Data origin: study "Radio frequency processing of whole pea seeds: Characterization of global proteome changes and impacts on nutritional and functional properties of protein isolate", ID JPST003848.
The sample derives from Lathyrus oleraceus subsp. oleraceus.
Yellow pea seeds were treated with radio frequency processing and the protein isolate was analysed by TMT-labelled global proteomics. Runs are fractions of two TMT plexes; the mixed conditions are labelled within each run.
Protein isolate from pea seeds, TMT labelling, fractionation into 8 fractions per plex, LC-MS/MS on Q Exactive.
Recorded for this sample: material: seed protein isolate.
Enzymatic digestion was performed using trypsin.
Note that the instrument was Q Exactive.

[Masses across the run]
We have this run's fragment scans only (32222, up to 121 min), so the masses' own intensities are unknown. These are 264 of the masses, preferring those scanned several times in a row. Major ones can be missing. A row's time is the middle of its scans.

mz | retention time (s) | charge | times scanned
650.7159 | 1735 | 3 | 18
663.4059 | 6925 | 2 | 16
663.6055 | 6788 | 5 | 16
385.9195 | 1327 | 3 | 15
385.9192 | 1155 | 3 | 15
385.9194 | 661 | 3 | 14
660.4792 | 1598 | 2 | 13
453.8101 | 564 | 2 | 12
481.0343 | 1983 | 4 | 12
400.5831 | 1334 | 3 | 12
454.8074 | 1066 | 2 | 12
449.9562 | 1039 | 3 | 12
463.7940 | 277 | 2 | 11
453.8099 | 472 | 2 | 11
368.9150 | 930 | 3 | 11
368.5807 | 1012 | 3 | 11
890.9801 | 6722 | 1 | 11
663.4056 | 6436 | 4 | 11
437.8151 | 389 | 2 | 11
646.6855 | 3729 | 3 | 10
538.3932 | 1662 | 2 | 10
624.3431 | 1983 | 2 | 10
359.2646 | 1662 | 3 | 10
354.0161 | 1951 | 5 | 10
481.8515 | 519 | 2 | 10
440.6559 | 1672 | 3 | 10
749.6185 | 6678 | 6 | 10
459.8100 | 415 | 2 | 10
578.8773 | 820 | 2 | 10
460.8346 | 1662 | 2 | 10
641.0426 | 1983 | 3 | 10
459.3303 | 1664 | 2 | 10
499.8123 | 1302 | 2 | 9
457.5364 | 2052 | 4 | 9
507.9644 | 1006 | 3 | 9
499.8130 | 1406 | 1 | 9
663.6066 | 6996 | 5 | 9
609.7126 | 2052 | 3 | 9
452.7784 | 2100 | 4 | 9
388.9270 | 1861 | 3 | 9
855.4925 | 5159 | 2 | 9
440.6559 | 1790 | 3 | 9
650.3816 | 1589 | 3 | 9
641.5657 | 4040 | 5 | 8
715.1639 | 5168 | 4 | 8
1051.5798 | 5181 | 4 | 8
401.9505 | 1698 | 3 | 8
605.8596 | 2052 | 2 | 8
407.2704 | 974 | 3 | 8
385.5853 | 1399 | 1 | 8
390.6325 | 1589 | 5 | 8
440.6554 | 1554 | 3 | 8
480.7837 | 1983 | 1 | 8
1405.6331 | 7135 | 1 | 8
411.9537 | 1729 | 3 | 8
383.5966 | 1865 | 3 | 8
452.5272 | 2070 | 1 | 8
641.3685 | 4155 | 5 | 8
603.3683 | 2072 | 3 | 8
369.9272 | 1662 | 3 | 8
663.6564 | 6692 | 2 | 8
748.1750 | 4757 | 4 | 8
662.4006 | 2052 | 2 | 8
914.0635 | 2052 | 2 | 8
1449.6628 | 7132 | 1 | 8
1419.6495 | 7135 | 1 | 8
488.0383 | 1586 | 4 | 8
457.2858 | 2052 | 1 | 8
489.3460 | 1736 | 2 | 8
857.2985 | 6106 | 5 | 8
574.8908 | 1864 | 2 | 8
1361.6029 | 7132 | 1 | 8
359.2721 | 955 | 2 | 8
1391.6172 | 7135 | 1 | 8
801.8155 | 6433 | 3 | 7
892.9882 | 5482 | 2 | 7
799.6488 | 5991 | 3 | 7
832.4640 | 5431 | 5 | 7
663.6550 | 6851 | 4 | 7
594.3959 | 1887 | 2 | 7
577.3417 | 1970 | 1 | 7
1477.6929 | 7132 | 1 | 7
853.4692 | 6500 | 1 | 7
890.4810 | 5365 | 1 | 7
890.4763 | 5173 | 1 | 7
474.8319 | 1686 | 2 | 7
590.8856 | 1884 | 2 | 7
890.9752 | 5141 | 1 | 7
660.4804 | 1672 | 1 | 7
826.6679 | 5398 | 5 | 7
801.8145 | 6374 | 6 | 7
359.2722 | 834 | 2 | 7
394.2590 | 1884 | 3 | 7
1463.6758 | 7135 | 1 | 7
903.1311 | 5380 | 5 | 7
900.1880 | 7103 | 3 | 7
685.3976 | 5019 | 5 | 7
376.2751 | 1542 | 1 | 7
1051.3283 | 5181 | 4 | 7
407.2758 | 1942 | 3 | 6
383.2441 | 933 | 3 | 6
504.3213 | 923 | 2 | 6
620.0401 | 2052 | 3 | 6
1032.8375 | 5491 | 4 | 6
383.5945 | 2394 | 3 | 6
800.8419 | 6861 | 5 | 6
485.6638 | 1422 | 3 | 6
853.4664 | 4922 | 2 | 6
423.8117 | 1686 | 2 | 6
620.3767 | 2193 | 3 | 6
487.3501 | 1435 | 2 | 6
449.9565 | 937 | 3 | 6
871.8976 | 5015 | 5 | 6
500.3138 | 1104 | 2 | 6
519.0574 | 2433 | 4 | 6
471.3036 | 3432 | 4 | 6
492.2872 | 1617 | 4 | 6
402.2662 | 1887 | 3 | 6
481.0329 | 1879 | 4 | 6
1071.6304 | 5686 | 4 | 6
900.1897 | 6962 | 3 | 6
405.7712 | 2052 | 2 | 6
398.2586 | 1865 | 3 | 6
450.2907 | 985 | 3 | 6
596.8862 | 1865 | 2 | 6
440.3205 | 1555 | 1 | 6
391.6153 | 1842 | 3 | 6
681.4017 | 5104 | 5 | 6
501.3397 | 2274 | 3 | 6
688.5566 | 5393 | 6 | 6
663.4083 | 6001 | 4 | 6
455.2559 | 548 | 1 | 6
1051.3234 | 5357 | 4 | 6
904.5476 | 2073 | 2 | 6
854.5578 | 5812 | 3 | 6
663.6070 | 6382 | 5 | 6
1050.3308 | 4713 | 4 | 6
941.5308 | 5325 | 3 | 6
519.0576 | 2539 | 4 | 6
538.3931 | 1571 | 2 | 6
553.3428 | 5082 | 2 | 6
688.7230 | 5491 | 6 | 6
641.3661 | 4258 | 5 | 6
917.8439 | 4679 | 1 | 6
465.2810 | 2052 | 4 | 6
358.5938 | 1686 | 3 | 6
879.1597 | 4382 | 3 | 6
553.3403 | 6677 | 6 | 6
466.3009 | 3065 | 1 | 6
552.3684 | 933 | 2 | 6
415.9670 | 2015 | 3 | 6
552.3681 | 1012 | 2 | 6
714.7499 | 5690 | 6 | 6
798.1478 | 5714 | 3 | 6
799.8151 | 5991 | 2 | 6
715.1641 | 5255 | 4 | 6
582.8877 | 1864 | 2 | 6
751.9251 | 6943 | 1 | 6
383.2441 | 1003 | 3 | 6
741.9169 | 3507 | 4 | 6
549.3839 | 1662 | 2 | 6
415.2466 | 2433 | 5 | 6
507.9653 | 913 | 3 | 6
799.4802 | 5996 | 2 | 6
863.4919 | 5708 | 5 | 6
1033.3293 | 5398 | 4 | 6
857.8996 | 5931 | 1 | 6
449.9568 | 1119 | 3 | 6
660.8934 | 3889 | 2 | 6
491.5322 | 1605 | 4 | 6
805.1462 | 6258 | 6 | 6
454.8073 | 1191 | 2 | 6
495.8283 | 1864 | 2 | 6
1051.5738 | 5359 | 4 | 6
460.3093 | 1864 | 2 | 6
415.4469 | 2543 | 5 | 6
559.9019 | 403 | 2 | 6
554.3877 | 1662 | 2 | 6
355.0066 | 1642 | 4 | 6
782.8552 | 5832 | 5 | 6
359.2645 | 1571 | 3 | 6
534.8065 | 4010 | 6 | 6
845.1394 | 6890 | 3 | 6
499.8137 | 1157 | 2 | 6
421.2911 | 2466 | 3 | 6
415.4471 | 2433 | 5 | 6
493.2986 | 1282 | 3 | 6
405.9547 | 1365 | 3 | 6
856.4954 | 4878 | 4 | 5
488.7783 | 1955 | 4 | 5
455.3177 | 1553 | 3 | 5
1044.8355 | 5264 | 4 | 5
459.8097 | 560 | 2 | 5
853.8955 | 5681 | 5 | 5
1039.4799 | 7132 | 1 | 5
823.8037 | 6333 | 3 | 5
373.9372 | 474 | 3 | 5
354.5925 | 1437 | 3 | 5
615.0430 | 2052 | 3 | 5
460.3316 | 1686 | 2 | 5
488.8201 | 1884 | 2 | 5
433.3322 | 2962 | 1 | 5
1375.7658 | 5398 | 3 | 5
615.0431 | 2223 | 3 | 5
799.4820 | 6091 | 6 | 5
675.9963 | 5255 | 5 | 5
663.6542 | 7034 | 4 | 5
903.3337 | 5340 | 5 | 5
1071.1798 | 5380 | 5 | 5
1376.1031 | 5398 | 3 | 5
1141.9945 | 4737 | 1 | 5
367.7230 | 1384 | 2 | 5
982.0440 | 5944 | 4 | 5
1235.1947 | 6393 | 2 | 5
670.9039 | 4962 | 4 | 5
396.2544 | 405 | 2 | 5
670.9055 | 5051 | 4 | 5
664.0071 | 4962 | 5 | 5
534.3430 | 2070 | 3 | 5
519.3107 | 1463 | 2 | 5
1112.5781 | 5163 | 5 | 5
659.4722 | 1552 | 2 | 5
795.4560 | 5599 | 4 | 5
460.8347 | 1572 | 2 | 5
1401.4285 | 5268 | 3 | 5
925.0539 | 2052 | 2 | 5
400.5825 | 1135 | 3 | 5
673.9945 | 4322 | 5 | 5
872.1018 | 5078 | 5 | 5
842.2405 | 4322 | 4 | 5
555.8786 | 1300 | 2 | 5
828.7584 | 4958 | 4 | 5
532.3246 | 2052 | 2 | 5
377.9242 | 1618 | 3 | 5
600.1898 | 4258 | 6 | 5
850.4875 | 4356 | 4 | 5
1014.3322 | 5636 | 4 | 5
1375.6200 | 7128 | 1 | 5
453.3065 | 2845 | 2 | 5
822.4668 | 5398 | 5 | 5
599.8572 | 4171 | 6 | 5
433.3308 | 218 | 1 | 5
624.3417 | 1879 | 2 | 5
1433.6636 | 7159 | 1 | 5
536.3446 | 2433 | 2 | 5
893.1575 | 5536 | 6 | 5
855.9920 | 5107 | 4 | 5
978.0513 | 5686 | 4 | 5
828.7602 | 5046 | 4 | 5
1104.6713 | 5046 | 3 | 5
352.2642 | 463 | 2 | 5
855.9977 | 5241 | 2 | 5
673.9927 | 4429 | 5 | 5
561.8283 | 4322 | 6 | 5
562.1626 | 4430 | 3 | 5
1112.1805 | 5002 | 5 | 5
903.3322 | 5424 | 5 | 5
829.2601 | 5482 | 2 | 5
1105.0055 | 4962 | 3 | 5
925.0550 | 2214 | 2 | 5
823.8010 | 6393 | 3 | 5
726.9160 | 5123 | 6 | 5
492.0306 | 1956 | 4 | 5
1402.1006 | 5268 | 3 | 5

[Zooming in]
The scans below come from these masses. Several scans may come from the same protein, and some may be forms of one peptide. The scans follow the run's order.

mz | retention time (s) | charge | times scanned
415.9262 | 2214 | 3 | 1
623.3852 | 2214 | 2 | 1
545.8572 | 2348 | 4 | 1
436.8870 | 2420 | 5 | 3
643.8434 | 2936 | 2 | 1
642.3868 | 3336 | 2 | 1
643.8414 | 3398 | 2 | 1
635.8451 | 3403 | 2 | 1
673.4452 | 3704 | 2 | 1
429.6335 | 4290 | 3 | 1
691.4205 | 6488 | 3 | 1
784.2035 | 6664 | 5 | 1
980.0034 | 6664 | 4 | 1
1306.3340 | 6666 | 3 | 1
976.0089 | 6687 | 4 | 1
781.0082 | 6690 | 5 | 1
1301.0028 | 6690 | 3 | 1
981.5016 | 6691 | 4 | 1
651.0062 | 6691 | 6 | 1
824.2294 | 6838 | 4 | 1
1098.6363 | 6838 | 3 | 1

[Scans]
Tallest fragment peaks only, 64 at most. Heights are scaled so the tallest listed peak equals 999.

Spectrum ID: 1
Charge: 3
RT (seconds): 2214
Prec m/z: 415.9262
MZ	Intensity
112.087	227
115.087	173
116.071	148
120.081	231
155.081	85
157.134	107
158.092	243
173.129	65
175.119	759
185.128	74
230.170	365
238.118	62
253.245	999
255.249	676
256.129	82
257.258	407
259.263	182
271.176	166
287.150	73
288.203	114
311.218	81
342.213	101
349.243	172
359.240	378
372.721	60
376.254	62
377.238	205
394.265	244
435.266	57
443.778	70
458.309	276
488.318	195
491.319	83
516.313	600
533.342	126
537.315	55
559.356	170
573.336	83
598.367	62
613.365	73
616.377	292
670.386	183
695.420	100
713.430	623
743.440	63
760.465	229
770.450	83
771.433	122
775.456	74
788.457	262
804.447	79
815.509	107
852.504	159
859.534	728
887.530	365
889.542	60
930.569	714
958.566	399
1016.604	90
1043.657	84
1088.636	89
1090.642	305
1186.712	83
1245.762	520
Best candidate: (+229.16)-FRPGTVALR
Match confidence: 0.99
Protein: Histone H3.2 (P68427)
Peaks accounted for: y1 = 175.119 | y2 = 288.203 | y3 = 359.240 | y4 = 458.309 | y5 = 559.356 | y6 = 616.377 | y7 = 713.430 | y8^2 = 435.266 | b1 = 377.238 | b2 = 533.342 | b5 = 788.457 | b6 = 887.530 | b7 = 958.566 | y1-NH3 = 158.092 | y2-NH3 = 271.176 | y3-NH3 = 342.213 | y6-H2O = 598.367 | y7-H2O = 695.420 | y8-NH3 = 852.504 | b2-NH3 = 516.313 | b3-NH3 = 613.365 | b4-NH3 = 670.386 | b5-H2O = 770.450 | b5-NH3 = 771.433 | a1 = 349.243 | a5 = 760.465 | a6 = 859.534 | a7 = 930.569 | precursor = 1245.762 | internal-PG = 155.081 | internal-AL-CO = 157.134 | internal-AL = 185.128 | internal-PGT-H2O = 238.118 | internal-PGT = 256.129 | Imm-R-NH3 = 112.087 | Imm-F = 120.081 | tag ion = 230.170

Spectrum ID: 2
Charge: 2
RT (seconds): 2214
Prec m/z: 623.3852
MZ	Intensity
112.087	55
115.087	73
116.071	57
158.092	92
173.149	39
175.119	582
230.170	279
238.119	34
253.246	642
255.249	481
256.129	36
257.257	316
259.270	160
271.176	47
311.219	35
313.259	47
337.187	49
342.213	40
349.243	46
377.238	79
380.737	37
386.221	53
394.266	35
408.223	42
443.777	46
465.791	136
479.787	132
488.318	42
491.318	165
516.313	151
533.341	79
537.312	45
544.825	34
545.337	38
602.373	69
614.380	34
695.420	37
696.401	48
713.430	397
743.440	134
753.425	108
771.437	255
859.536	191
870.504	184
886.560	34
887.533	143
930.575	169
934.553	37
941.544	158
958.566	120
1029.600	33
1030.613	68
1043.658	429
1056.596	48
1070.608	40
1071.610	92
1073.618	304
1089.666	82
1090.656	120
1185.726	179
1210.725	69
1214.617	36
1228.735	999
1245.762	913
The same neutral mass as scan 1, at another charge and at about the same time. Recurring here: that scan's b1, b2, b6, b7, y1 and y7.
Best candidate: (+229.16)-FRPGTVALR
Match confidence: 0.98
Protein: Histone H3.2 (P68427)
Peaks accounted for: y1 = 175.119 | y7 = 713.430 | b1 = 377.238 | b2 = 533.341 | b6 = 887.533 | b7 = 958.566 | b7^2 = 479.787 | y1-NH3 = 158.092 | y2-NH3 = 271.176 | y3-NH3 = 342.213 | y7-H2O = 695.420 | y7-NH3 = 696.401 | b2-NH3 = 516.313 | b5-NH3 = 771.437 | b5-NH3^2 = 386.221 | b6-NH3 = 870.504 | b7-NH3 = 941.544 | a1 = 349.243 | a6 = 859.536 | a7 = 930.575 | precursor-H2O^2 = 614.380 | precursor = 1245.762 | internal-PGT-H2O = 238.119 | internal-PGT = 256.129 | Imm-R-NH3 = 112.087 | tag ion = 230.170

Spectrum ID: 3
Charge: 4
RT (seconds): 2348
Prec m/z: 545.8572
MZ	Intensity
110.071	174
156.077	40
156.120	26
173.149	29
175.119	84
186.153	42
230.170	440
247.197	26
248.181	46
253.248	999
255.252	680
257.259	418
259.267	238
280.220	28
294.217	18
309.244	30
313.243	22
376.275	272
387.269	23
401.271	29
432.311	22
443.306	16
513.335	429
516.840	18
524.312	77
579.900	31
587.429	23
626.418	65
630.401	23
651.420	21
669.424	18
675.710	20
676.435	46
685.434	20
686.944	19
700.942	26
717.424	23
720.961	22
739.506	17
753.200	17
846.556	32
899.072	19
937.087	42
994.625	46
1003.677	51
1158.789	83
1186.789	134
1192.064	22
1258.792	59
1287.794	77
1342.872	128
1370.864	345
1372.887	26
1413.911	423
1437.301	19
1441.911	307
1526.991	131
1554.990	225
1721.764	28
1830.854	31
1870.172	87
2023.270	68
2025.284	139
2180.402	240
Best candidate: (+229.16)-K(+229.16)QNK(+229.16)PSALLHK(+229.16)
Match confidence: 0.99
Protein: 60S ribosomal protein L28-2 (KIW84_058102, A0A9D5ANL3)
Peaks accounted for: y1 = 376.275 | y2 = 513.335 | y3 = 626.418 | y4 = 739.506 | y7 = 994.625 | b1 = 587.429 | b1^2 = 294.217 | b4 = 1186.789 | b6 = 1370.864 | b7 = 1441.911 | b8 = 1554.990 | a4 = 1158.789 | a6 = 1342.872 | a7 = 1413.911 | a8 = 1526.991 | precursor = 2180.402 | Imm-H = 110.071 | tag ion = 230.170

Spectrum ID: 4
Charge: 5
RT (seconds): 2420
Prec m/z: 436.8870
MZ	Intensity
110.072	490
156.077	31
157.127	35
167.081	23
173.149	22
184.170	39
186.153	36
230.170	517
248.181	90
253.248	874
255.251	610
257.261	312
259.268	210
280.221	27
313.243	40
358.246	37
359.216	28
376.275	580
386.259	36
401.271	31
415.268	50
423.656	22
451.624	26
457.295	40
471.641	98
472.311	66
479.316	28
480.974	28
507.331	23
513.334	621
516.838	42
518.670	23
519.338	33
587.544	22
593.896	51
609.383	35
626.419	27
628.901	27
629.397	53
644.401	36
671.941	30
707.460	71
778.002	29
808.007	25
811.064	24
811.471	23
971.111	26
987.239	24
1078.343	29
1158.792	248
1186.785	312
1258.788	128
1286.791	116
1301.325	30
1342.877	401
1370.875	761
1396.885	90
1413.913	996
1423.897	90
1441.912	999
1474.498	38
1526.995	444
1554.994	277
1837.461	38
Same neutral mass as scan 3, at another charge. The peaks in common include that scan's b4, b6, b7, b8, y1, y2 and y3.
Best candidate: (+229.16)-K(+229.16)QNK(+229.16)PSALLHK(+229.16)
Match confidence: 0.99
Protein: 60S ribosomal protein L28-2 (KIW84_058102, A0A9D5ANL3)
Peaks accounted for: y1 = 376.275 | y2 = 513.334 | y3 = 626.419 | b2^2 = 358.246 | b3^2 = 415.268 | b4 = 1186.785 | b4^2 = 593.896 | b6 = 1370.875 | b7 = 1441.912 | b8 = 1554.994 | b8^2 = 778.002 | b7-H2O = 1423.897 | a4 = 1158.792 | a6 = 1342.877 | a7 = 1413.913 | a8 = 1526.995 | internal-NK(+229.16) = 472.311 | Imm-H = 110.072 | tag ion = 230.170

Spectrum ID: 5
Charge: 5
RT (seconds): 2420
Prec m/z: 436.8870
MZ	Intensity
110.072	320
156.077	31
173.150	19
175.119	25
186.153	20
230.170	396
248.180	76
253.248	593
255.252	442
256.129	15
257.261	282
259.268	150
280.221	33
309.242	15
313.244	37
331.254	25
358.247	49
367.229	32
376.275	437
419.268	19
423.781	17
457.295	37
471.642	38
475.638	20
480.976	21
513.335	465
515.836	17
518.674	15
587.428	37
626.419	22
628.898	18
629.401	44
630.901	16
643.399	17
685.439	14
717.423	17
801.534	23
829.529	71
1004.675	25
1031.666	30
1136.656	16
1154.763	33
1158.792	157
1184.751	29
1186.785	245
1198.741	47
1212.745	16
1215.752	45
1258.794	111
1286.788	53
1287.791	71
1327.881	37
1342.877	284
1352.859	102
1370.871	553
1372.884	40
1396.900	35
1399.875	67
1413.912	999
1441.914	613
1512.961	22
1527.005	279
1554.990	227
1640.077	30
The same precursor as scan 4 and at about the same time. Recurring here: that scan's b2^2, b4, b6, b7, b8, y1, y2 and y3.
Best candidate: (+229.16)-K(+229.16)QNK(+229.16)PSALLHK(+229.16)
Match confidence: 0.99
Protein: 60S ribosomal protein L28-2 (KIW84_058102, A0A9D5ANL3)
Peaks accounted for: y1 = 376.275 | y2 = 513.335 | y3 = 626.419 | b1 = 587.428 | b2^2 = 358.247 | b3 = 829.529 | b4 = 1186.785 | b6 = 1370.871 | b7 = 1441.914 | b8 = 1554.990 | b6-H2O = 1352.859 | a3 = 801.534 | a4 = 1158.792 | a6 = 1342.877 | a7 = 1413.912 | a8 = 1527.005 | internal-PSA = 256.129 | Imm-H = 110.072 | tag ion = 230.170

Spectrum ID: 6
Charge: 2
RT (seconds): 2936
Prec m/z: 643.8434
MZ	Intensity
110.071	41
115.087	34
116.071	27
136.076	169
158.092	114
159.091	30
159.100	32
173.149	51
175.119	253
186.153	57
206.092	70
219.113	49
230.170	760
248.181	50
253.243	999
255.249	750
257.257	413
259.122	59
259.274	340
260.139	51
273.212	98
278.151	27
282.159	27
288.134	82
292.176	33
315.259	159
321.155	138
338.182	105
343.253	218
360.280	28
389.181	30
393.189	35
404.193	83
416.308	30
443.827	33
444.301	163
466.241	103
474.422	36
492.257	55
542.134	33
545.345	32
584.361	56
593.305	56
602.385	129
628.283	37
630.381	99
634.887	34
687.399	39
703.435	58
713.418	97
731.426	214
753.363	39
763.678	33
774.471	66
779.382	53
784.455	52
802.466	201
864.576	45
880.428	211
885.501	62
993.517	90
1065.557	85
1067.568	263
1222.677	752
Best candidate: (+229.16)-LTWTAM(+15.99)YR
Match confidence: 0.99
Protein: Large ribosomal subunit protein eL24 (KIW84_062114, A0A9D4W684)
Peaks accounted for: y1 = 175.119 | y2 = 338.182 | b1 = 343.253 | b2 = 444.301 | b3 = 630.381 | b4 = 731.426 | b5 = 802.466 | y1-NH3 = 158.092 | y2-NH3 = 321.155 | y4-CH4SO = 492.257 | y5-CH4SO = 593.305 | y6-CH4SO = 779.382 | y7-CH4SO = 880.428 | b4-H2O = 713.418 | b5-H2O = 784.455 | b6-CH4SO = 885.501 | a1 = 315.259 | a2 = 416.308 | a3 = 602.385 | a4 = 703.435 | a5 = 774.471 | internal-TWT = 389.181 | Imm-Y = 136.076 | Imm-W = 159.091 | tag ion = 230.170

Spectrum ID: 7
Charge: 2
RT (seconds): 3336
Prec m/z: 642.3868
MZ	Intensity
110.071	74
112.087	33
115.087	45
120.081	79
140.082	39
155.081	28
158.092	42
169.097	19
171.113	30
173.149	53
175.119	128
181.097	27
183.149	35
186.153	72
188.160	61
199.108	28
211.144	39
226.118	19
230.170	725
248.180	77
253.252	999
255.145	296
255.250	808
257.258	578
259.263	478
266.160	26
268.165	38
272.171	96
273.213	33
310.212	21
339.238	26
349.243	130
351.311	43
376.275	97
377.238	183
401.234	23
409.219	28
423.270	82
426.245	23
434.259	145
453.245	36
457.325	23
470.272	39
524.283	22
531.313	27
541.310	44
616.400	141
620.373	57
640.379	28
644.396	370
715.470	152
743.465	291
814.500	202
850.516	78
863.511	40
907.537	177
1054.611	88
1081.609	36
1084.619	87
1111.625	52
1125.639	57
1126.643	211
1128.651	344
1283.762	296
Best candidate: (+229.16)-FGPLVAPTPR
Match confidence: 0.99
Protein: Proteasome regulatory particle subunit RPN11 (KIW84_050903, A0A9D4WMK4)
Peaks accounted for: y1 = 175.119 | y2 = 272.171 | y4 = 470.272 | y5 = 541.310 | y6 = 640.379 | y8 = 850.516 | y9 = 907.537 | b1 = 377.238 | b2 = 434.259 | b3 = 531.313 | b4 = 644.396 | b5 = 743.465 | b6 = 814.500 | y1-NH3 = 158.092 | y2-NH3 = 255.145 | y4-NH3 = 453.245 | y5-NH3 = 524.283 | a1 = 349.243 | a4 = 616.400 | a5 = 715.470 | precursor = 1283.762 | internal-GPL = 268.165 | internal-PLV = 310.212 | Imm-R-NH3 = 112.087 | Imm-F = 120.081 | tag ion = 230.170

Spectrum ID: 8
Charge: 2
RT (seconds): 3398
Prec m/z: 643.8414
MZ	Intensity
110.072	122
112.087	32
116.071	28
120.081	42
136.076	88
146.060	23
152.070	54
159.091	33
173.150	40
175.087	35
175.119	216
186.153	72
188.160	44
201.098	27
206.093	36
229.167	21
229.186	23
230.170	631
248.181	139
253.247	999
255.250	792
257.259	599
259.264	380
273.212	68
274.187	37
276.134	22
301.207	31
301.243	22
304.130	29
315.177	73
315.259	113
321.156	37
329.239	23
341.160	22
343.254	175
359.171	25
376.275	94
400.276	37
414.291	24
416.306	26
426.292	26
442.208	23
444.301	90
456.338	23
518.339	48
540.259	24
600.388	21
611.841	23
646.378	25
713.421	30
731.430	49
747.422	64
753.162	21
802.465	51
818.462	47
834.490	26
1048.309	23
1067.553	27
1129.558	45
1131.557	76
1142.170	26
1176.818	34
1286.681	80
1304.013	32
The same precursor as scan 6, but 8 min later. Recurring here: scan 6's b1, b2, b4, b5 and y1.
Best candidate: (+229.16)-LTWTAM(+15.99)YR
Match confidence: 0.55
Could also be: (+229.16)-LTW(+15.99)TAMYR - 0.15; none of these - 0.30
Protein: Large ribosomal subunit protein eL24 (KIW84_062114, A0A9D4W684), if the peptide is right
Peaks accounted for (top candidate): y1 = 175.119 | b1 = 343.254 | b2 = 444.301 | b4 = 731.430 | b5 = 802.465 | y2-NH3 = 321.156 | b2-H2O = 426.292 | b4-H2O = 713.421 | a1 = 315.259 | a2 = 416.306 | precursor-CH4SO^2 = 611.841 | precursor = 1286.681 | Imm-R-NH3 = 112.087 | Imm-Y = 136.076 | Imm-W = 159.091 | tag ion = 230.170

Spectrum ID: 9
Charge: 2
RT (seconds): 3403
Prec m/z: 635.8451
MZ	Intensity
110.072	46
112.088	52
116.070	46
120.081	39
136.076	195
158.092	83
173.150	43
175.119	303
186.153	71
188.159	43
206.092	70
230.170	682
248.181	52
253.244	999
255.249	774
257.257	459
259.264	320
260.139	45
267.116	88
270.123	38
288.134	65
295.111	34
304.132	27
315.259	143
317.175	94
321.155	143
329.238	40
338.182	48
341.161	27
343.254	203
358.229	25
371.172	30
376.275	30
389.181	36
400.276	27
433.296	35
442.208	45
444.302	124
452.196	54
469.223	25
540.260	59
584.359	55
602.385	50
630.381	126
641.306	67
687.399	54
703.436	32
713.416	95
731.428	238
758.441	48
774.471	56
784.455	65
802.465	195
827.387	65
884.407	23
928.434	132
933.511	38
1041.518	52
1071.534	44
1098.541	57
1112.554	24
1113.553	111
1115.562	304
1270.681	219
Compared with scan 6, this peptide measures about 16.00 Da lighter. The peaks in common include that scan's b1, b2, b3, b4, b5, y1 and y2.
Best candidate: (+229.16)-LTWTAMYR
Match confidence: 0.99
Protein: Large ribosomal subunit protein eL24 (KIW84_062114, A0A9D4W684)
Peaks accounted for: y1 = 175.119 | y2 = 338.182 | y3 = 469.223 | y4 = 540.260 | y5 = 641.306 | y5^2 = 321.155 | y6 = 827.387 | y7 = 928.434 | b1 = 343.254 | b2 = 444.302 | b3 = 630.381 | b4 = 731.428 | b5 = 802.465 | b6 = 933.511 | y1-NH3 = 158.092 | y3-NH3 = 452.196 | b4-H2O = 713.416 | b5-H2O = 784.455 | a1 = 315.259 | a3 = 602.385 | a4 = 703.436 | a5 = 774.471 | precursor = 1270.681 | internal-TAM = 304.132 | internal-TWT-H2O = 371.172 | internal-TWT = 389.181 | Imm-R-NH3 = 112.088 | Imm-Y = 136.076 | tag ion = 230.170

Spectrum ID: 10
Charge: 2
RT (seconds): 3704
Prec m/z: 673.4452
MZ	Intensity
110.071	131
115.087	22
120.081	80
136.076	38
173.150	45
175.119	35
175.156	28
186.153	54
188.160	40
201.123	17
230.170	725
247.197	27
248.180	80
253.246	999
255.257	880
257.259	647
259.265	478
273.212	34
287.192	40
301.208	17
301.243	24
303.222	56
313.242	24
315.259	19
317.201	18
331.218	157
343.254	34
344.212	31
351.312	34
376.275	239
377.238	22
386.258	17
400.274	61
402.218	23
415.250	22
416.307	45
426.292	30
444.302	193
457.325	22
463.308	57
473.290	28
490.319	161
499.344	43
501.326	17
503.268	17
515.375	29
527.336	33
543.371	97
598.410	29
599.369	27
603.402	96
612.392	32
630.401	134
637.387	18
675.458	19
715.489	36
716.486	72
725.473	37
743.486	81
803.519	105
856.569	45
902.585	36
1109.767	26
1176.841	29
Best candidate: (+229.16)-TLVSLINK(+229.16)
Match confidence: 0.99
Protein: acetylglutamate kinase (KIW84_050929, A0A9D5AD54)
Peaks accounted for: y1 = 376.275 | y2 = 490.319 | y3 = 603.402 | y4 = 716.486 | y5 = 803.519 | y6 = 902.585 | b1 = 331.218 | b2 = 444.302 | b3 = 543.371 | b4 = 630.401 | b5 = 743.486 | b6 = 856.569 | y2-NH3 = 473.290 | b2-H2O = 426.292 | b4-H2O = 612.392 | b5-H2O = 725.473 | a1 = 303.222 | a2 = 416.307 | a3 = 515.375 | a5 = 715.489 | tag ion = 230.170

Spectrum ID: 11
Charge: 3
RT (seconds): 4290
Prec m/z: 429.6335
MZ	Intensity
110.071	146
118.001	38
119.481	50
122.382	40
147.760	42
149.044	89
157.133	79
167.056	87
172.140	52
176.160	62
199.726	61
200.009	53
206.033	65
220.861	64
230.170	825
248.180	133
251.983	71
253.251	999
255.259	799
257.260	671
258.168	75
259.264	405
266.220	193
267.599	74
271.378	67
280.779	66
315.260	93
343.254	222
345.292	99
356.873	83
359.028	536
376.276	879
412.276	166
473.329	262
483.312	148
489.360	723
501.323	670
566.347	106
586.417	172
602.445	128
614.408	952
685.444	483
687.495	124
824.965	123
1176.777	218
Best candidate: (+229.16)-ISALALLK(+229.16)
Match confidence: 0.99
Protein: Proteasome regulatory particle subunit RPN11 (KIW84_050903, A0A9D4WMK4)
Peaks accounted for: y1 = 376.276 | y2 = 489.360 | y3 = 602.445 | b1 = 343.254 | b3 = 501.323 | b4 = 614.408 | b5 = 685.444 | b2-H2O = 412.276 | b3-H2O = 483.312 | a1 = 315.260 | a3 = 473.329 | tag ion = 230.170

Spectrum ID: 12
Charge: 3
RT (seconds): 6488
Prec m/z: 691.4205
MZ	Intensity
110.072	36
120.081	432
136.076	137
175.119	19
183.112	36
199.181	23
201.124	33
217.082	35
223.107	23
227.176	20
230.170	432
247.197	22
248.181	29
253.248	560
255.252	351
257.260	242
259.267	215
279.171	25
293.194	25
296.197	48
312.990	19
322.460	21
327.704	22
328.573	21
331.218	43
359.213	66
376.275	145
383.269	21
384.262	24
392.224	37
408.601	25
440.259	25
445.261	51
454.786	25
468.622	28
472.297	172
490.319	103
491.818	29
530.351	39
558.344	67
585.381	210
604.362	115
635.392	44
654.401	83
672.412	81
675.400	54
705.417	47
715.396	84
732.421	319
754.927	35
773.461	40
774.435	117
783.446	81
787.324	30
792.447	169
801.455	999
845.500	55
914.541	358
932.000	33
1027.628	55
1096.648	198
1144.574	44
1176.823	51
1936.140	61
Best candidate: (+229.16)-EIISEILSLLGANNK(+229.16)
Match confidence: 0.99
Protein: Cytochrome P450 (Q6YA92)
Peaks accounted for: y1 = 376.275 | y2 = 490.319 | y3 = 604.362 | y4 = 675.400 | y5 = 732.421 | y6 = 845.500 | b1 = 359.213 | b2 = 472.297 | b3 = 585.381 | b4 = 672.412 | b5 = 801.455 | b6 = 914.541 | b7 = 1027.628 | y5-NH3 = 715.396 | b4-H2O = 654.401 | b5-H2O = 783.446 | b8-H2O = 1096.648 | a1 = 331.218 | a5 = 773.461 | internal-IS-H2O = 183.112 | internal-II-CO = 199.181 | internal-IS = 201.124 | internal-SE = 217.082 | internal-II = 227.176 | tag ion = 230.170

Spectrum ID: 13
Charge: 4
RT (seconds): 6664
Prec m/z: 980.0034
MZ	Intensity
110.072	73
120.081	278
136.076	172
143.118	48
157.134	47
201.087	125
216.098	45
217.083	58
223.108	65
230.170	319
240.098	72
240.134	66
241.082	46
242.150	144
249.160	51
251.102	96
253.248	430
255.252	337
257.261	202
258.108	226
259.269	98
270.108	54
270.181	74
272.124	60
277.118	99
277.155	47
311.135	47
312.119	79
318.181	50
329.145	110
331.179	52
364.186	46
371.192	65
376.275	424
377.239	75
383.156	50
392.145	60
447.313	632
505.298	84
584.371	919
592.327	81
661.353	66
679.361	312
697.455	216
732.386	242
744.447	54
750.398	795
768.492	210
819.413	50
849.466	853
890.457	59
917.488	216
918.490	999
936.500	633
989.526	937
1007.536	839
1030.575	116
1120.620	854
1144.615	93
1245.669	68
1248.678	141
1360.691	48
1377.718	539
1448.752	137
Best candidate: [+229.1629]-FQSSAVSALQEAAESYLVGLFEDTNLC[+45.9877]AIHAK[+229.1629]
Match confidence: 0.90
Protein: a variant or close relative of Histone H3.2 (P68427)
Peaks accounted for: y1 = 376.275 | y2 = 447.313 | y3 = 584.371 | y4 = 697.455 | y5 = 768.492 | y6 = 917.488 | y7 = 1030.575 | y8 = 1144.615 | y9 = 1245.669 | y10 = 1360.691 | b1 = 377.239 | b2 = 505.298 | b3 = 592.327 | b4 = 679.361 | b5 = 750.398 | b6 = 849.466 | b7 = 936.500 | b8 = 1007.536 | b9 = 1120.620 | b10 = 1248.678 | b11 = 1377.718 | b12 = 1448.752 | b4-H2O = 661.353 | b5-H2O = 732.386 | b7-H2O = 918.490 | b8-H2O = 989.526 | internal-EA = 201.087 | internal-QS = 216.098 | internal-ES = 217.083 | internal-SY-CO = 223.108 | internal-QE-H2O = 240.098 | internal-LQ = 242.150 | internal-YL-CO = 249.160 | internal-SY = 251.102 | internal-QE = 258.108 | internal-LVG = 270.181 | internal-EAA = 272.124 | internal-FE = 277.118 | internal-YL = 277.155 | internal-QEA-H2O = 311.135 | internal-GLF = 318.181 | internal-QEA = 329.145 | internal-SYL = 364.186 | internal-LQE = 371.192 | internal-FED = 392.145 | Imm-H = 110.072 | Imm-F = 120.081 | Imm-Y = 136.076 | tag ion = 230.170

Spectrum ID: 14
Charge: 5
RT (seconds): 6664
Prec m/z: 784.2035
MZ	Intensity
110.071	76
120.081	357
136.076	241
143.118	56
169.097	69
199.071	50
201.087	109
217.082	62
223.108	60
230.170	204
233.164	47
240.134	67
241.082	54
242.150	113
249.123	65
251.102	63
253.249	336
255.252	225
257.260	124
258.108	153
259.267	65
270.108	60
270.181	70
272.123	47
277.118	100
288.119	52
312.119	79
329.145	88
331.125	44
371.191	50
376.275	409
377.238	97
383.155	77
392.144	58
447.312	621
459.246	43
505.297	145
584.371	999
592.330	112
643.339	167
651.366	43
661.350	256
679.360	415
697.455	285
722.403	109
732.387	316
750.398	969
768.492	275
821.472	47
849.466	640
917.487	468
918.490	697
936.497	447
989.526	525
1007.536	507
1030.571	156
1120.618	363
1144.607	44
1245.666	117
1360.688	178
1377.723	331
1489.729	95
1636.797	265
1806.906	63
Same neutral mass as scan 13, at another charge and at about the same time. Recurring here: scan 13's y3, y4, y5, y6, y7, y8, y9 and y10.
Best candidate: [+229.1629]-FQSSAVSALQEAAESYLVGLFEDTNLC[+45.9877]AIHAK[+229.1629]
Match confidence: 0.90
Protein: a variant or close relative of Histone H3.2 (P68427)
Peaks accounted for: y1 = 376.275 | y2 = 447.312 | y3 = 584.371 | y4 = 697.455 | y5 = 768.492 | y6 = 917.487 | y6^2 = 459.246 | y7 = 1030.571 | y8 = 1144.607 | y9 = 1245.666 | y10 = 1360.688 | y11 = 1489.729 | y12 = 1636.797 | y14 = 1806.906 | b1 = 377.238 | b2 = 505.297 | b3 = 592.330 | b4 = 679.360 | b5 = 750.398 | b6 = 849.466 | b7 = 936.497 | b8 = 1007.536 | b9 = 1120.618 | b11 = 1377.723 | b4-H2O = 661.350 | b5-H2O = 732.387 | b7-H2O = 918.490 | b8-H2O = 989.526 | a4 = 651.366 | a5 = 722.403 | a6 = 821.472 | internal-ES-H2O = 199.071 | internal-EA = 201.087 | internal-ES = 217.082 | internal-SY-CO = 223.108 | internal-LQ = 242.150 | internal-FE-CO = 249.123 | internal-SY = 251.102 | internal-QE = 258.108 | internal-AES-H2O = 270.108 | internal-LVG = 270.181 | internal-EAA = 272.123 | internal-FE = 277.118 | internal-AES = 288.119 | internal-QEA = 329.145 | internal-DTN = 331.125 | internal-LQE = 371.191 | internal-FED = 392.144 | Imm-H = 110.071 | Imm-F = 120.081 | Imm-Y = 136.076 | tag ion = 230.170

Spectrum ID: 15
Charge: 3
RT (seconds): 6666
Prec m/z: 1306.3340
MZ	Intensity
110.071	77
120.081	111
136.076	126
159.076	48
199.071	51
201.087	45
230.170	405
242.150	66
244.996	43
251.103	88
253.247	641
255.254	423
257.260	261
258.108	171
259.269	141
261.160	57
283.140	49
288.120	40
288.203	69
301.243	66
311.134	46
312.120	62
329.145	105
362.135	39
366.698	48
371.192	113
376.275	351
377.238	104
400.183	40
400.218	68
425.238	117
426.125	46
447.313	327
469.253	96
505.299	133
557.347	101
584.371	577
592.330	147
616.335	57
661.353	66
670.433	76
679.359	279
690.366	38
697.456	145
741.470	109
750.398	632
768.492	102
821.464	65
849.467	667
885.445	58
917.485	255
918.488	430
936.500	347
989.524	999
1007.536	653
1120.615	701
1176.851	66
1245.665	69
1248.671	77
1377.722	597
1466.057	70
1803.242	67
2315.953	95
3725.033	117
The same neutral mass as scan 14, in a different charge state and at about the same time. Recurring here: scan 14's b11, y1, y2, y3, y4, y5, y6 and y9.
Best candidate: [+229.1629]-FQSSAVSALQEAAESYLVGLFEDTNLC[+45.9877]AIHAK[+229.1629]
Match confidence: 0.90
Protein: a variant or close relative of Histone H3.2 (P68427)
Peaks accounted for: y1 = 376.275 | y2 = 447.313 | y3 = 584.371 | y4 = 697.456 | y5 = 768.492 | y6 = 917.485 | y9 = 1245.665 | b1 = 377.238 | b2 = 505.299 | b3 = 592.330 | b4 = 679.359 | b5 = 750.398 | b6 = 849.467 | b7 = 936.500 | b8 = 1007.536 | b9 = 1120.615 | b10 = 1248.671 | b11 = 1377.722 | b4-H2O = 661.353 | b7-H2O = 918.488 | b8-H2O = 989.524 | internal-SA = 159.076 | internal-EA = 201.087 | internal-LQ = 242.150 | internal-SY = 251.103 | internal-QE = 258.108 | internal-LF = 261.160 | internal-AES = 288.120 | internal-QEA-H2O = 311.134 | internal-QEA = 329.145 | internal-LQE = 371.192 | internal-QEAA = 400.183 | internal-SALQ = 400.218 | Imm-H = 110.071 | Imm-F = 120.081 | Imm-Y = 136.076 | tag ion = 230.170

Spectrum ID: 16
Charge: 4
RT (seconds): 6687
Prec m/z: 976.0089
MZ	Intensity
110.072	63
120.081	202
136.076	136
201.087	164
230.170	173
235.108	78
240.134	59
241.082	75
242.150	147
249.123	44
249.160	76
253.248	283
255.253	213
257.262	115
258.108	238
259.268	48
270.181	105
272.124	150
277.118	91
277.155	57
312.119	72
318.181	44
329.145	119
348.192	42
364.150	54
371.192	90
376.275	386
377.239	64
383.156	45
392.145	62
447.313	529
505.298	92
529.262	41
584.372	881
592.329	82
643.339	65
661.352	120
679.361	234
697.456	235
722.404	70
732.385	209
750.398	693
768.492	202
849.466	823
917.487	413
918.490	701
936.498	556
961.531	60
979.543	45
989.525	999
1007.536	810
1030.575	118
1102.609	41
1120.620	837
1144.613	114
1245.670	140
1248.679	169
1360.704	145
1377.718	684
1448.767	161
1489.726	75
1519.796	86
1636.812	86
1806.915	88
Best candidate: [+229.1629]-FQSSAVSALQEAAEAYLVGLFEDTNLC[+45.9877]AIHAK[+229.1629]
Match confidence: 0.90
Protein: Histone H3.2 (P68427)
Peaks accounted for: y1 = 376.275 | y2 = 447.313 | y3 = 584.372 | y4 = 697.456 | y5 = 768.492 | y6 = 917.487 | y7 = 1030.575 | y8 = 1144.613 | y9 = 1245.670 | y10 = 1360.704 | y11 = 1489.726 | y12 = 1636.812 | y14 = 1806.915 | b1 = 377.239 | b2 = 505.298 | b3 = 592.329 | b4 = 679.361 | b5 = 750.398 | b6 = 849.466 | b7 = 936.498 | b8 = 1007.536 | b9 = 1120.620 | b10 = 1248.679 | b11 = 1377.718 | b12 = 1448.767 | b13 = 1519.796 | b4-H2O = 661.352 | b5-H2O = 732.385 | b7-H2O = 918.490 | b8-H2O = 989.525 | b9-H2O = 1102.609 | a5 = 722.404 | a8 = 979.543 | internal-EA = 201.087 | internal-AY = 235.108 | internal-LQ = 242.150 | internal-FE-CO = 249.123 | internal-YL-CO = 249.160 | internal-QE = 258.108 | internal-LVG = 270.181 | internal-EAA = 272.124 | internal-FE = 277.118 | internal-YL = 277.155 | internal-GLF = 318.181 | internal-QEA = 329.145 | internal-AYL = 348.192 | internal-EAY = 364.150 | internal-LQE = 371.192 | internal-FED = 392.145 | Imm-H = 110.072 | Imm-F = 120.081 | Imm-Y = 136.076 | tag ion = 230.170

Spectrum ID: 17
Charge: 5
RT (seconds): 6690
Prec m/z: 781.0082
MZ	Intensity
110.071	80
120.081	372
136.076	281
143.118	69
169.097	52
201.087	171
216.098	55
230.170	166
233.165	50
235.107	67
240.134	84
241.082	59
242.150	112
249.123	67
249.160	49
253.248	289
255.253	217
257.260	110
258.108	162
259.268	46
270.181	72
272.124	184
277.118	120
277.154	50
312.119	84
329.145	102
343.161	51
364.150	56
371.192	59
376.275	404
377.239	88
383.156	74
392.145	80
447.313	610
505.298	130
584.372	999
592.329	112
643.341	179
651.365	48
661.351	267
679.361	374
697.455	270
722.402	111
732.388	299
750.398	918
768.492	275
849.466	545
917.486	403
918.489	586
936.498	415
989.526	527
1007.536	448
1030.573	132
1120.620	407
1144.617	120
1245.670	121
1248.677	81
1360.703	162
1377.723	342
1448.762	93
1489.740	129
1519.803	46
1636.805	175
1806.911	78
Same neutral mass as scan 16, at another charge and at about the same time. Recurring here: that scan's y6, y7, y8, y9, y10, y11, y12 and y14.
Best candidate: [+229.1629]-FQSSAVSALQEAAEAYLVGLFEDTNLC[+45.9877]AIHAK[+229.1629]
Match confidence: 0.90
Protein: Histone H3.2 (P68427)
Peaks accounted for: y1 = 376.275 | y2 = 447.313 | y3 = 584.372 | y4 = 697.455 | y5 = 768.492 | y6 = 917.486 | y7 = 1030.573 | y8 = 1144.617 | y9 = 1245.670 | y10 = 1360.703 | y11 = 1489.740 | y12 = 1636.805 | y14 = 1806.911 | b1 = 377.239 | b2 = 505.298 | b3 = 592.329 | b4 = 679.361 | b5 = 750.398 | b6 = 849.466 | b7 = 936.498 | b8 = 1007.536 | b9 = 1120.620 | b10 = 1248.677 | b11 = 1377.723 | b12 = 1448.762 | b13 = 1519.803 | b4-H2O = 661.351 | b5-H2O = 732.388 | b7-H2O = 918.489 | b8-H2O = 989.526 | a4 = 651.365 | a5 = 722.402 | internal-EA = 201.087 | internal-QS = 216.098 | internal-AY = 235.107 | internal-LQ = 242.150 | internal-FE-CO = 249.123 | internal-YL-CO = 249.160 | internal-QE = 258.108 | internal-LVG = 270.181 | internal-EAA = 272.124 | internal-FE = 277.118 | internal-YL = 277.154 | internal-QEA = 329.145 | internal-AAEA = 343.161 | internal-EAY = 364.150 | internal-LQE = 371.192 | internal-FED = 392.145 | Imm-H = 110.071 | Imm-F = 120.081 | Imm-Y = 136.076 | tag ion = 230.170

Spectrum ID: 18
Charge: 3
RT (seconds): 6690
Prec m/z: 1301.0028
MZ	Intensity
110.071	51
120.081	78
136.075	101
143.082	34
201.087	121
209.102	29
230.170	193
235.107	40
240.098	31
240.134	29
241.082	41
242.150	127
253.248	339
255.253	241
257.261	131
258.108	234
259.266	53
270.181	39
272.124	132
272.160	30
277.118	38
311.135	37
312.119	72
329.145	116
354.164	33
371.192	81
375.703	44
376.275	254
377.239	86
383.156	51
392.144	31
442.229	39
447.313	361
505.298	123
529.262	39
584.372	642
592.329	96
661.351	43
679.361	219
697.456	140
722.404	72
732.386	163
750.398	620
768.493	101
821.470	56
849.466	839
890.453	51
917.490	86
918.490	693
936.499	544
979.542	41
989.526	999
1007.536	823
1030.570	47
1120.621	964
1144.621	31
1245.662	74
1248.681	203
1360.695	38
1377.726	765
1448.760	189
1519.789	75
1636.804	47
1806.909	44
Same neutral mass as scan 17, at another charge and at about the same time. The peaks in common include that scan's y5, y6, y7, y8, y9, y10, y12 and y14.
Best candidate: [+229.1629]-FQSSAVSALQEAAEAYLVGLFEDTNLC[+45.9877]AIHAK[+229.1629]
Match confidence: 0.90
Protein: Histone H3.2 (P68427)
Peaks accounted for: y1 = 376.275 | y2 = 447.313 | y3 = 584.372 | y4 = 697.456 | y5 = 768.493 | y6 = 917.490 | y7 = 1030.570 | y8 = 1144.621 | y9 = 1245.662 | y10 = 1360.695 | y12 = 1636.804 | y14 = 1806.909 | b1 = 377.239 | b2 = 505.298 | b3 = 592.329 | b4 = 679.361 | b5 = 750.398 | b6 = 849.466 | b7 = 936.499 | b8 = 1007.536 | b9 = 1120.621 | b10 = 1248.681 | b11 = 1377.726 | b12 = 1448.760 | b13 = 1519.789 | b4-H2O = 661.351 | b5-H2O = 732.386 | b7-H2O = 918.490 | b8-H2O = 989.526 | a5 = 722.404 | a6 = 821.470 | a8 = 979.542 | internal-AA = 143.082 | internal-EA = 201.087 | internal-HA = 209.102 | internal-AY = 235.107 | internal-QE-H2O = 240.098 | internal-LQ = 242.150 | internal-QE = 258.108 | internal-LVG = 270.181 | internal-EAA = 272.124 | internal-SAL = 272.160 | internal-FE = 277.118 | internal-QEA-H2O = 311.135 | internal-QEA = 329.145 | internal-LQE = 371.192 | internal-FED = 392.144 | internal-ALQE = 442.229 | Imm-H = 110.071 | Imm-F = 120.081 | Imm-Y = 136.075 | tag ion = 230.170

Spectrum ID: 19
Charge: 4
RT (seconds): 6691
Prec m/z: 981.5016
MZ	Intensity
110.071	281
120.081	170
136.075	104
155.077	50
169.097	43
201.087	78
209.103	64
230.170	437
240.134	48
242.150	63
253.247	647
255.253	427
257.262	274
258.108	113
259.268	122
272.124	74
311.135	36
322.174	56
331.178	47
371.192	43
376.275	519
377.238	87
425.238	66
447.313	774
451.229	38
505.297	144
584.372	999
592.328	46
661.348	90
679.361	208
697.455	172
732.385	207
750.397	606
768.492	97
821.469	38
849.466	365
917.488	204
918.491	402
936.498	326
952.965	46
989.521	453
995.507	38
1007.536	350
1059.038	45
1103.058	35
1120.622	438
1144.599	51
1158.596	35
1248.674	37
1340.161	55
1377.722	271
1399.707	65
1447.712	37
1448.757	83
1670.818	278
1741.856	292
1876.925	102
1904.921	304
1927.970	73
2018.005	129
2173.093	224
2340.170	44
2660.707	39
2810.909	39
Best candidate: (+229.16)-FQSSAVSALQEAAEAYLVGLFEDTNLC(+45.99)AIHAK(+229.16) with a sodium ion in place of a proton (+21.982 Da) (unlocalised)
Match confidence: 0.40
Could also be: none of these - 0.60
Protein: Histone H3.2 (P68427), if the peptide is right
Peaks accounted for: y1 = 376.275 | y2 = 447.313 | y3 = 584.372 | y4 = 697.455 | y5 = 768.492 | y6 = 917.488 | b1 = 377.238 | b2 = 505.297 | b3 = 592.328 | b4 = 679.361 | b5 = 750.397 | b6 = 849.466 | b7 = 936.498 | b8 = 1007.536 | b9 = 1120.622 | b10 = 1248.674 | b11 = 1377.722 | b12 = 1448.757 | b14 = 1670.818 | b15 = 1741.856 | b16 = 1904.921 | b17 = 2018.005 | b4-H2O = 661.348 | b5-H2O = 732.385 | b7-H2O = 918.491 | b8-H2O = 989.521 | a6 = 821.469 | a16 = 1876.925 | internal-EA = 201.087 | internal-HA = 209.103 | internal-LQ = 242.150 | internal-QE = 258.108 | internal-EAA = 272.124 | internal-LQE = 371.192 | Imm-H = 110.071 | Imm-F = 120.081 | Imm-Y = 136.075 | tag ion = 230.170

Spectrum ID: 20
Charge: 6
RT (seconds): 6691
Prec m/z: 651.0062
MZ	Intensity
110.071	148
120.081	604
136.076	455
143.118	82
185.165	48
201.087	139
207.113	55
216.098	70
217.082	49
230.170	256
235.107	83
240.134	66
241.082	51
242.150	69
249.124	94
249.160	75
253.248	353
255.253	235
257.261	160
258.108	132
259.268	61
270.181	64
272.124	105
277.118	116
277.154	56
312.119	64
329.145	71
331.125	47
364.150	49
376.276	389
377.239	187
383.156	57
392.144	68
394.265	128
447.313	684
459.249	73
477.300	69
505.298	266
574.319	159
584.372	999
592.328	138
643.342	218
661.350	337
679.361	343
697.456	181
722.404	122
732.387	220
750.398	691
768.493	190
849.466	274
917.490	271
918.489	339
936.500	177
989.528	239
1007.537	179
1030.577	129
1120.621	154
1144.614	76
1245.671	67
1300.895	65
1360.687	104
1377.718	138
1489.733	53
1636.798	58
Same neutral mass as scan 18, in a different charge state and at about the same time. Recurring here: that scan's y4, y5, y6, y7, y8, y9, y10 and y12.
Best candidate: [+229.1629]-FQSSAVSALQEAAEAYLVGLFEDTNLC[+45.9877]AIHAK[+229.1629]
Match confidence: 0.90
Protein: Histone H3.2 (P68427)
Peaks accounted for: y1 = 376.276 | y2 = 447.313 | y3 = 584.372 | y4 = 697.456 | y5 = 768.493 | y6 = 917.490 | y6^2 = 459.249 | y7 = 1030.577 | y8 = 1144.614 | y9 = 1245.671 | y10 = 1360.687 | y11 = 1489.733 | y12 = 1636.798 | b1 = 377.239 | b2 = 505.298 | b3 = 592.328 | b4 = 679.361 | b5 = 750.398 | b6 = 849.466 | b7 = 936.500 | b8 = 1007.537 | b9 = 1120.621 | b11 = 1377.718 | b3-H2O = 574.319 | b4-H2O = 661.350 | b5-H2O = 732.387 | b7-H2O = 918.489 | b8-H2O = 989.528 | a2 = 477.300 | a5 = 722.404 | internal-EA = 201.087 | internal-AY-CO = 207.113 | internal-QS = 216.098 | internal-DT = 217.082 | internal-AY = 235.107 | internal-LQ = 242.150 | internal-FE-CO = 249.124 | internal-YL-CO = 249.160 | internal-QE = 258.108 | internal-LVG = 270.181 | internal-EAA = 272.124 | internal-FE = 277.118 | internal-YL = 277.154 | internal-QEA = 329.145 | internal-DTN = 331.125 | internal-EAY = 364.150 | internal-FED = 392.144 | Imm-H = 110.071 | Imm-F = 120.081 | Imm-Y = 136.076 | tag ion = 230.170

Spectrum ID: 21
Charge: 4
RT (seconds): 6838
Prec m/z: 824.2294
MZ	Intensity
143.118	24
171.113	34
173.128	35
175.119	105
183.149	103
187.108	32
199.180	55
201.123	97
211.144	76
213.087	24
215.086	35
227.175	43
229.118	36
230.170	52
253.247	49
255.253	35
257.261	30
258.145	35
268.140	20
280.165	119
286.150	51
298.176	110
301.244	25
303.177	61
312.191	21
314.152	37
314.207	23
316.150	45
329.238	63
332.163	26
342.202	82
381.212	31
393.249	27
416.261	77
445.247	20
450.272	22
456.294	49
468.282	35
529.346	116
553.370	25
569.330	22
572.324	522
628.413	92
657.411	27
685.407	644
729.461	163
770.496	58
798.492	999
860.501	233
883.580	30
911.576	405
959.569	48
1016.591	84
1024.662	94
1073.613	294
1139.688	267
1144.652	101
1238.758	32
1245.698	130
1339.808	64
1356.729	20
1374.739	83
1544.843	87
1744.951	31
Best candidate: (+229.16)-VQDLLLLDVTPLSLGLETAGGVMTVLIQR
Match confidence: 0.99
Protein: Mediator of RNA polymerase II transcription subunit 37c (KIW84_035583, A0A9D4Y742)
Peaks accounted for: y1 = 175.119 | y2 = 303.177 | y3 = 416.261 | y4 = 529.346 | y5 = 628.413 | y6 = 729.461 | y7 = 860.501 | y8 = 959.569 | y9 = 1016.591 | y10 = 1073.613 | y11 = 1144.652 | y12 = 1245.698 | y13 = 1374.739 | y15 = 1544.843 | y17 = 1744.951 | b1 = 329.238 | b3 = 572.324 | b4 = 685.407 | b5 = 798.492 | b6 = 911.576 | b7 = 1024.662 | b8 = 1139.688 | b9 = 1238.758 | b10 = 1339.808 | y2-NH3 = 286.150 | y13-H2O = 1356.729 | a1 = 301.244 | a4 = 657.411 | a5 = 770.496 | a6 = 883.580 | internal-LG-CO = 143.118 | internal-LG = 171.113 | internal-VT-CO = 173.128 | internal-PL-CO = 183.149 | internal-LL-CO = 199.180 | internal-VT = 201.123 | internal-PL = 211.144 | internal-LL = 227.175 | internal-DL = 229.118 | internal-SLG = 258.145 | internal-VTP-H2O = 280.165 | internal-VTP = 298.176 | internal-TPL = 312.191 | internal-VMT-H2O = 314.152 | internal-LSL = 314.207 | internal-DVT = 316.150 | internal-VMT = 332.163 | internal-DLL = 342.202 | internal-MTVL = 445.247 | internal-PLSLG = 468.282 | tag ion = 230.170

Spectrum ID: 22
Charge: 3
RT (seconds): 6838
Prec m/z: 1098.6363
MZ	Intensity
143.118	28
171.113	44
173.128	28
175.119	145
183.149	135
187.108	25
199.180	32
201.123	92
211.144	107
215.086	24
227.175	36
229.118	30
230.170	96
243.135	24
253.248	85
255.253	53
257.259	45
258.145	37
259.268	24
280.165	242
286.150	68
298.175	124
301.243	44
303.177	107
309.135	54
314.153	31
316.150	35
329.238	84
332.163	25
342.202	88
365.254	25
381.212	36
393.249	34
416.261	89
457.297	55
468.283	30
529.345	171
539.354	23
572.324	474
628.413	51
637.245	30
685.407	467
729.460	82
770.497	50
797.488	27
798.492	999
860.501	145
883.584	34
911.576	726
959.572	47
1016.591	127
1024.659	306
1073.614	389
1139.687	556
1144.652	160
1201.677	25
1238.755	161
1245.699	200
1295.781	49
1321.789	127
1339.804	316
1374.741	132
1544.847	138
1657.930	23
Same neutral mass as scan 21, at another charge and at about the same time. The peaks in common include scan 21's y7, y8, y9, y10, y11, y12, y13 and y15.
Best candidate: (+229.16)-VQDLLLLDVTPLSLGLETAGGVMTVLIQR
Match confidence: 0.99
Protein: Mediator of RNA polymerase II transcription subunit 37c (KIW84_035583, A0A9D4Y742)
Peaks accounted for: y1 = 175.119 | y2 = 303.177 | y3 = 416.261 | y4 = 529.345 | y5 = 628.413 | y6 = 729.460 | y7 = 860.501 | y8 = 959.572 | y9 = 1016.591 | y10 = 1073.614 | y11 = 1144.652 | y12 = 1245.699 | y13 = 1374.741 | y15 = 1544.847 | y16 = 1657.930 | b1 = 329.238 | b2 = 457.297 | b3 = 572.324 | b4 = 685.407 | b5 = 798.492 | b6 = 911.576 | b7 = 1024.659 | b8 = 1139.687 | b9 = 1238.755 | b10 = 1339.804 | y2-NH3 = 286.150 | b10-H2O = 1321.789 | a1 = 301.243 | a5 = 770.497 | a6 = 883.584 | internal-LG-CO = 143.118 | internal-LG = 171.113 | internal-VT-CO = 173.128 | internal-PL-CO = 183.149 | internal-LL-CO = 199.180 | internal-VT = 201.123 | internal-PL = 211.144 | internal-LL = 227.175 | internal-DL = 229.118 | internal-LE = 243.135 | internal-SLG = 258.145 | internal-VTP-H2O = 280.165 | internal-VTP = 298.175 | internal-VMT-H2O = 314.153 | internal-DVT = 316.150 | internal-VMT = 332.163 | internal-DLL = 342.202 | internal-PLSLG = 468.283 | tag ion = 230.170

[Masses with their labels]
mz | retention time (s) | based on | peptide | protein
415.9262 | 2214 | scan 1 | (+229.16)-FRPGTVALR | Histone H3.2 (P68427)
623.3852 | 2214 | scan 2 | (+229.16)-FRPGTVALR | Histone H3.2 (P68427)
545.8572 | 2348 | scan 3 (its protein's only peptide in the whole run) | (+229.16)-K(+229.16)QNK(+229.16)PSALLHK(+229.16) | 60S ribosomal protein L28-2 (A0A9D5ANL3) (rests on one peptide)
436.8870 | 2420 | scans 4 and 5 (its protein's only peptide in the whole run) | (+229.16)-K(+229.16)QNK(+229.16)PSALLHK(+229.16) | 60S ribosomal protein L28-2 (A0A9D5ANL3) (rests on one peptide)
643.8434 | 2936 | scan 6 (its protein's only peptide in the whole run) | (+229.16)-LTWTAM(+15.99)YR | Large ribosomal subunit protein eL24 (A0A9D4W684) (rests on one peptide)
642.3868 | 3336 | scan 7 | (+229.16)-FGPLVAPTPR | Proteasome regulatory particle subunit RPN11 (A0A9D4WMK4)
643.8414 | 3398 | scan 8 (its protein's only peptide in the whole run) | (+229.16)-LTWTAM(+15.99)YR (uncertain) | Large ribosomal subunit protein eL24 (A0A9D4W684), if the peptide is right (rests on one peptide)
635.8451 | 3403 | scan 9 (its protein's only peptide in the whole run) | (+229.16)-LTWTAMYR | Large ribosomal subunit protein eL24 (A0A9D4W684) (rests on one peptide)
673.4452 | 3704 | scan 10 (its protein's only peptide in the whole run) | (+229.16)-TLVSLINK(+229.16) | acetylglutamate kinase (A0A9D5AD54) (rests on one peptide)
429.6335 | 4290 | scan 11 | (+229.16)-ISALALLK(+229.16) | Proteasome regulatory particle subunit RPN11 (A0A9D4WMK4)
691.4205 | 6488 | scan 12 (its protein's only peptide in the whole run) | (+229.16)-EIISEILSLLGANNK(+229.16) | Cytochrome P450 (Q6YA92) (rests on one peptide)
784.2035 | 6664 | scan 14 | [+229.1629]-FQSSAVSALQEAAESYLVGLFEDTNLC[+45.9877]AIHAK[+229.1629] | a variant or close relative of Histone H3.2 (P68427)
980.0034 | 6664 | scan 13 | [+229.1629]-FQSSAVSALQEAAESYLVGLFEDTNLC[+45.9877]AIHAK[+229.1629] | a variant or close relative of Histone H3.2 (P68427)
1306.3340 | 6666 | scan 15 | [+229.1629]-FQSSAVSALQEAAESYLVGLFEDTNLC[+45.9877]AIHAK[+229.1629] | a variant or close relative of Histone H3.2 (P68427)
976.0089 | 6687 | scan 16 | [+229.1629]-FQSSAVSALQEAAEAYLVGLFEDTNLC[+45.9877]AIHAK[+229.1629] | Histone H3.2 (P68427)
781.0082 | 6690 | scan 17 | [+229.1629]-FQSSAVSALQEAAEAYLVGLFEDTNLC[+45.9877]AIHAK[+229.1629] | Histone H3.2 (P68427)
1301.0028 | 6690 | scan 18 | [+229.1629]-FQSSAVSALQEAAEAYLVGLFEDTNLC[+45.9877]AIHAK[+229.1629] | Histone H3.2 (P68427)
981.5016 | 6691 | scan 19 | (+229.16)-FQSSAVSALQEAAEAYLVGLFEDTNLC(+45.99)AIHAK(+229.16) plus a sodium ion in place of a proton (+21.982 Da), site not determined (only a guess) | Histone H3.2 (P68427), if the peptide is right
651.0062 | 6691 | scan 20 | [+229.1629]-FQSSAVSALQEAAEAYLVGLFEDTNLC[+45.9877]AIHAK[+229.1629] | Histone H3.2 (P68427)
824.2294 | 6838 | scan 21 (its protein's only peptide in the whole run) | (+229.16)-VQDLLLLDVTPLSLGLETAGGVMTVLIQR | Mediator of RNA polymerase II transcription subunit 37c (A0A9D4Y742) (rests on one peptide)
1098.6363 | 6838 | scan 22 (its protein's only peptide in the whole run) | (+229.16)-VQDLLLLDVTPLSLGLETAGGVMTVLIQR | Mediator of RNA polymerase II transcription subunit 37c (A0A9D4Y742) (rests on one peptide)

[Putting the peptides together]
- Scans 1, 2, 13, 14, 15, 16, 17, 18 and 20: 3 peptides of Histone H3.2 (P68427) or of its close relatives. Scan 19 may belong here too.
- Scans 7 and 11: 2 peptides of Proteasome regulatory particle subunit RPN11 (KIW84_050903, A0A9D4WMK4). These scans cover residues 61-68 and 289-298 of its 356 residues.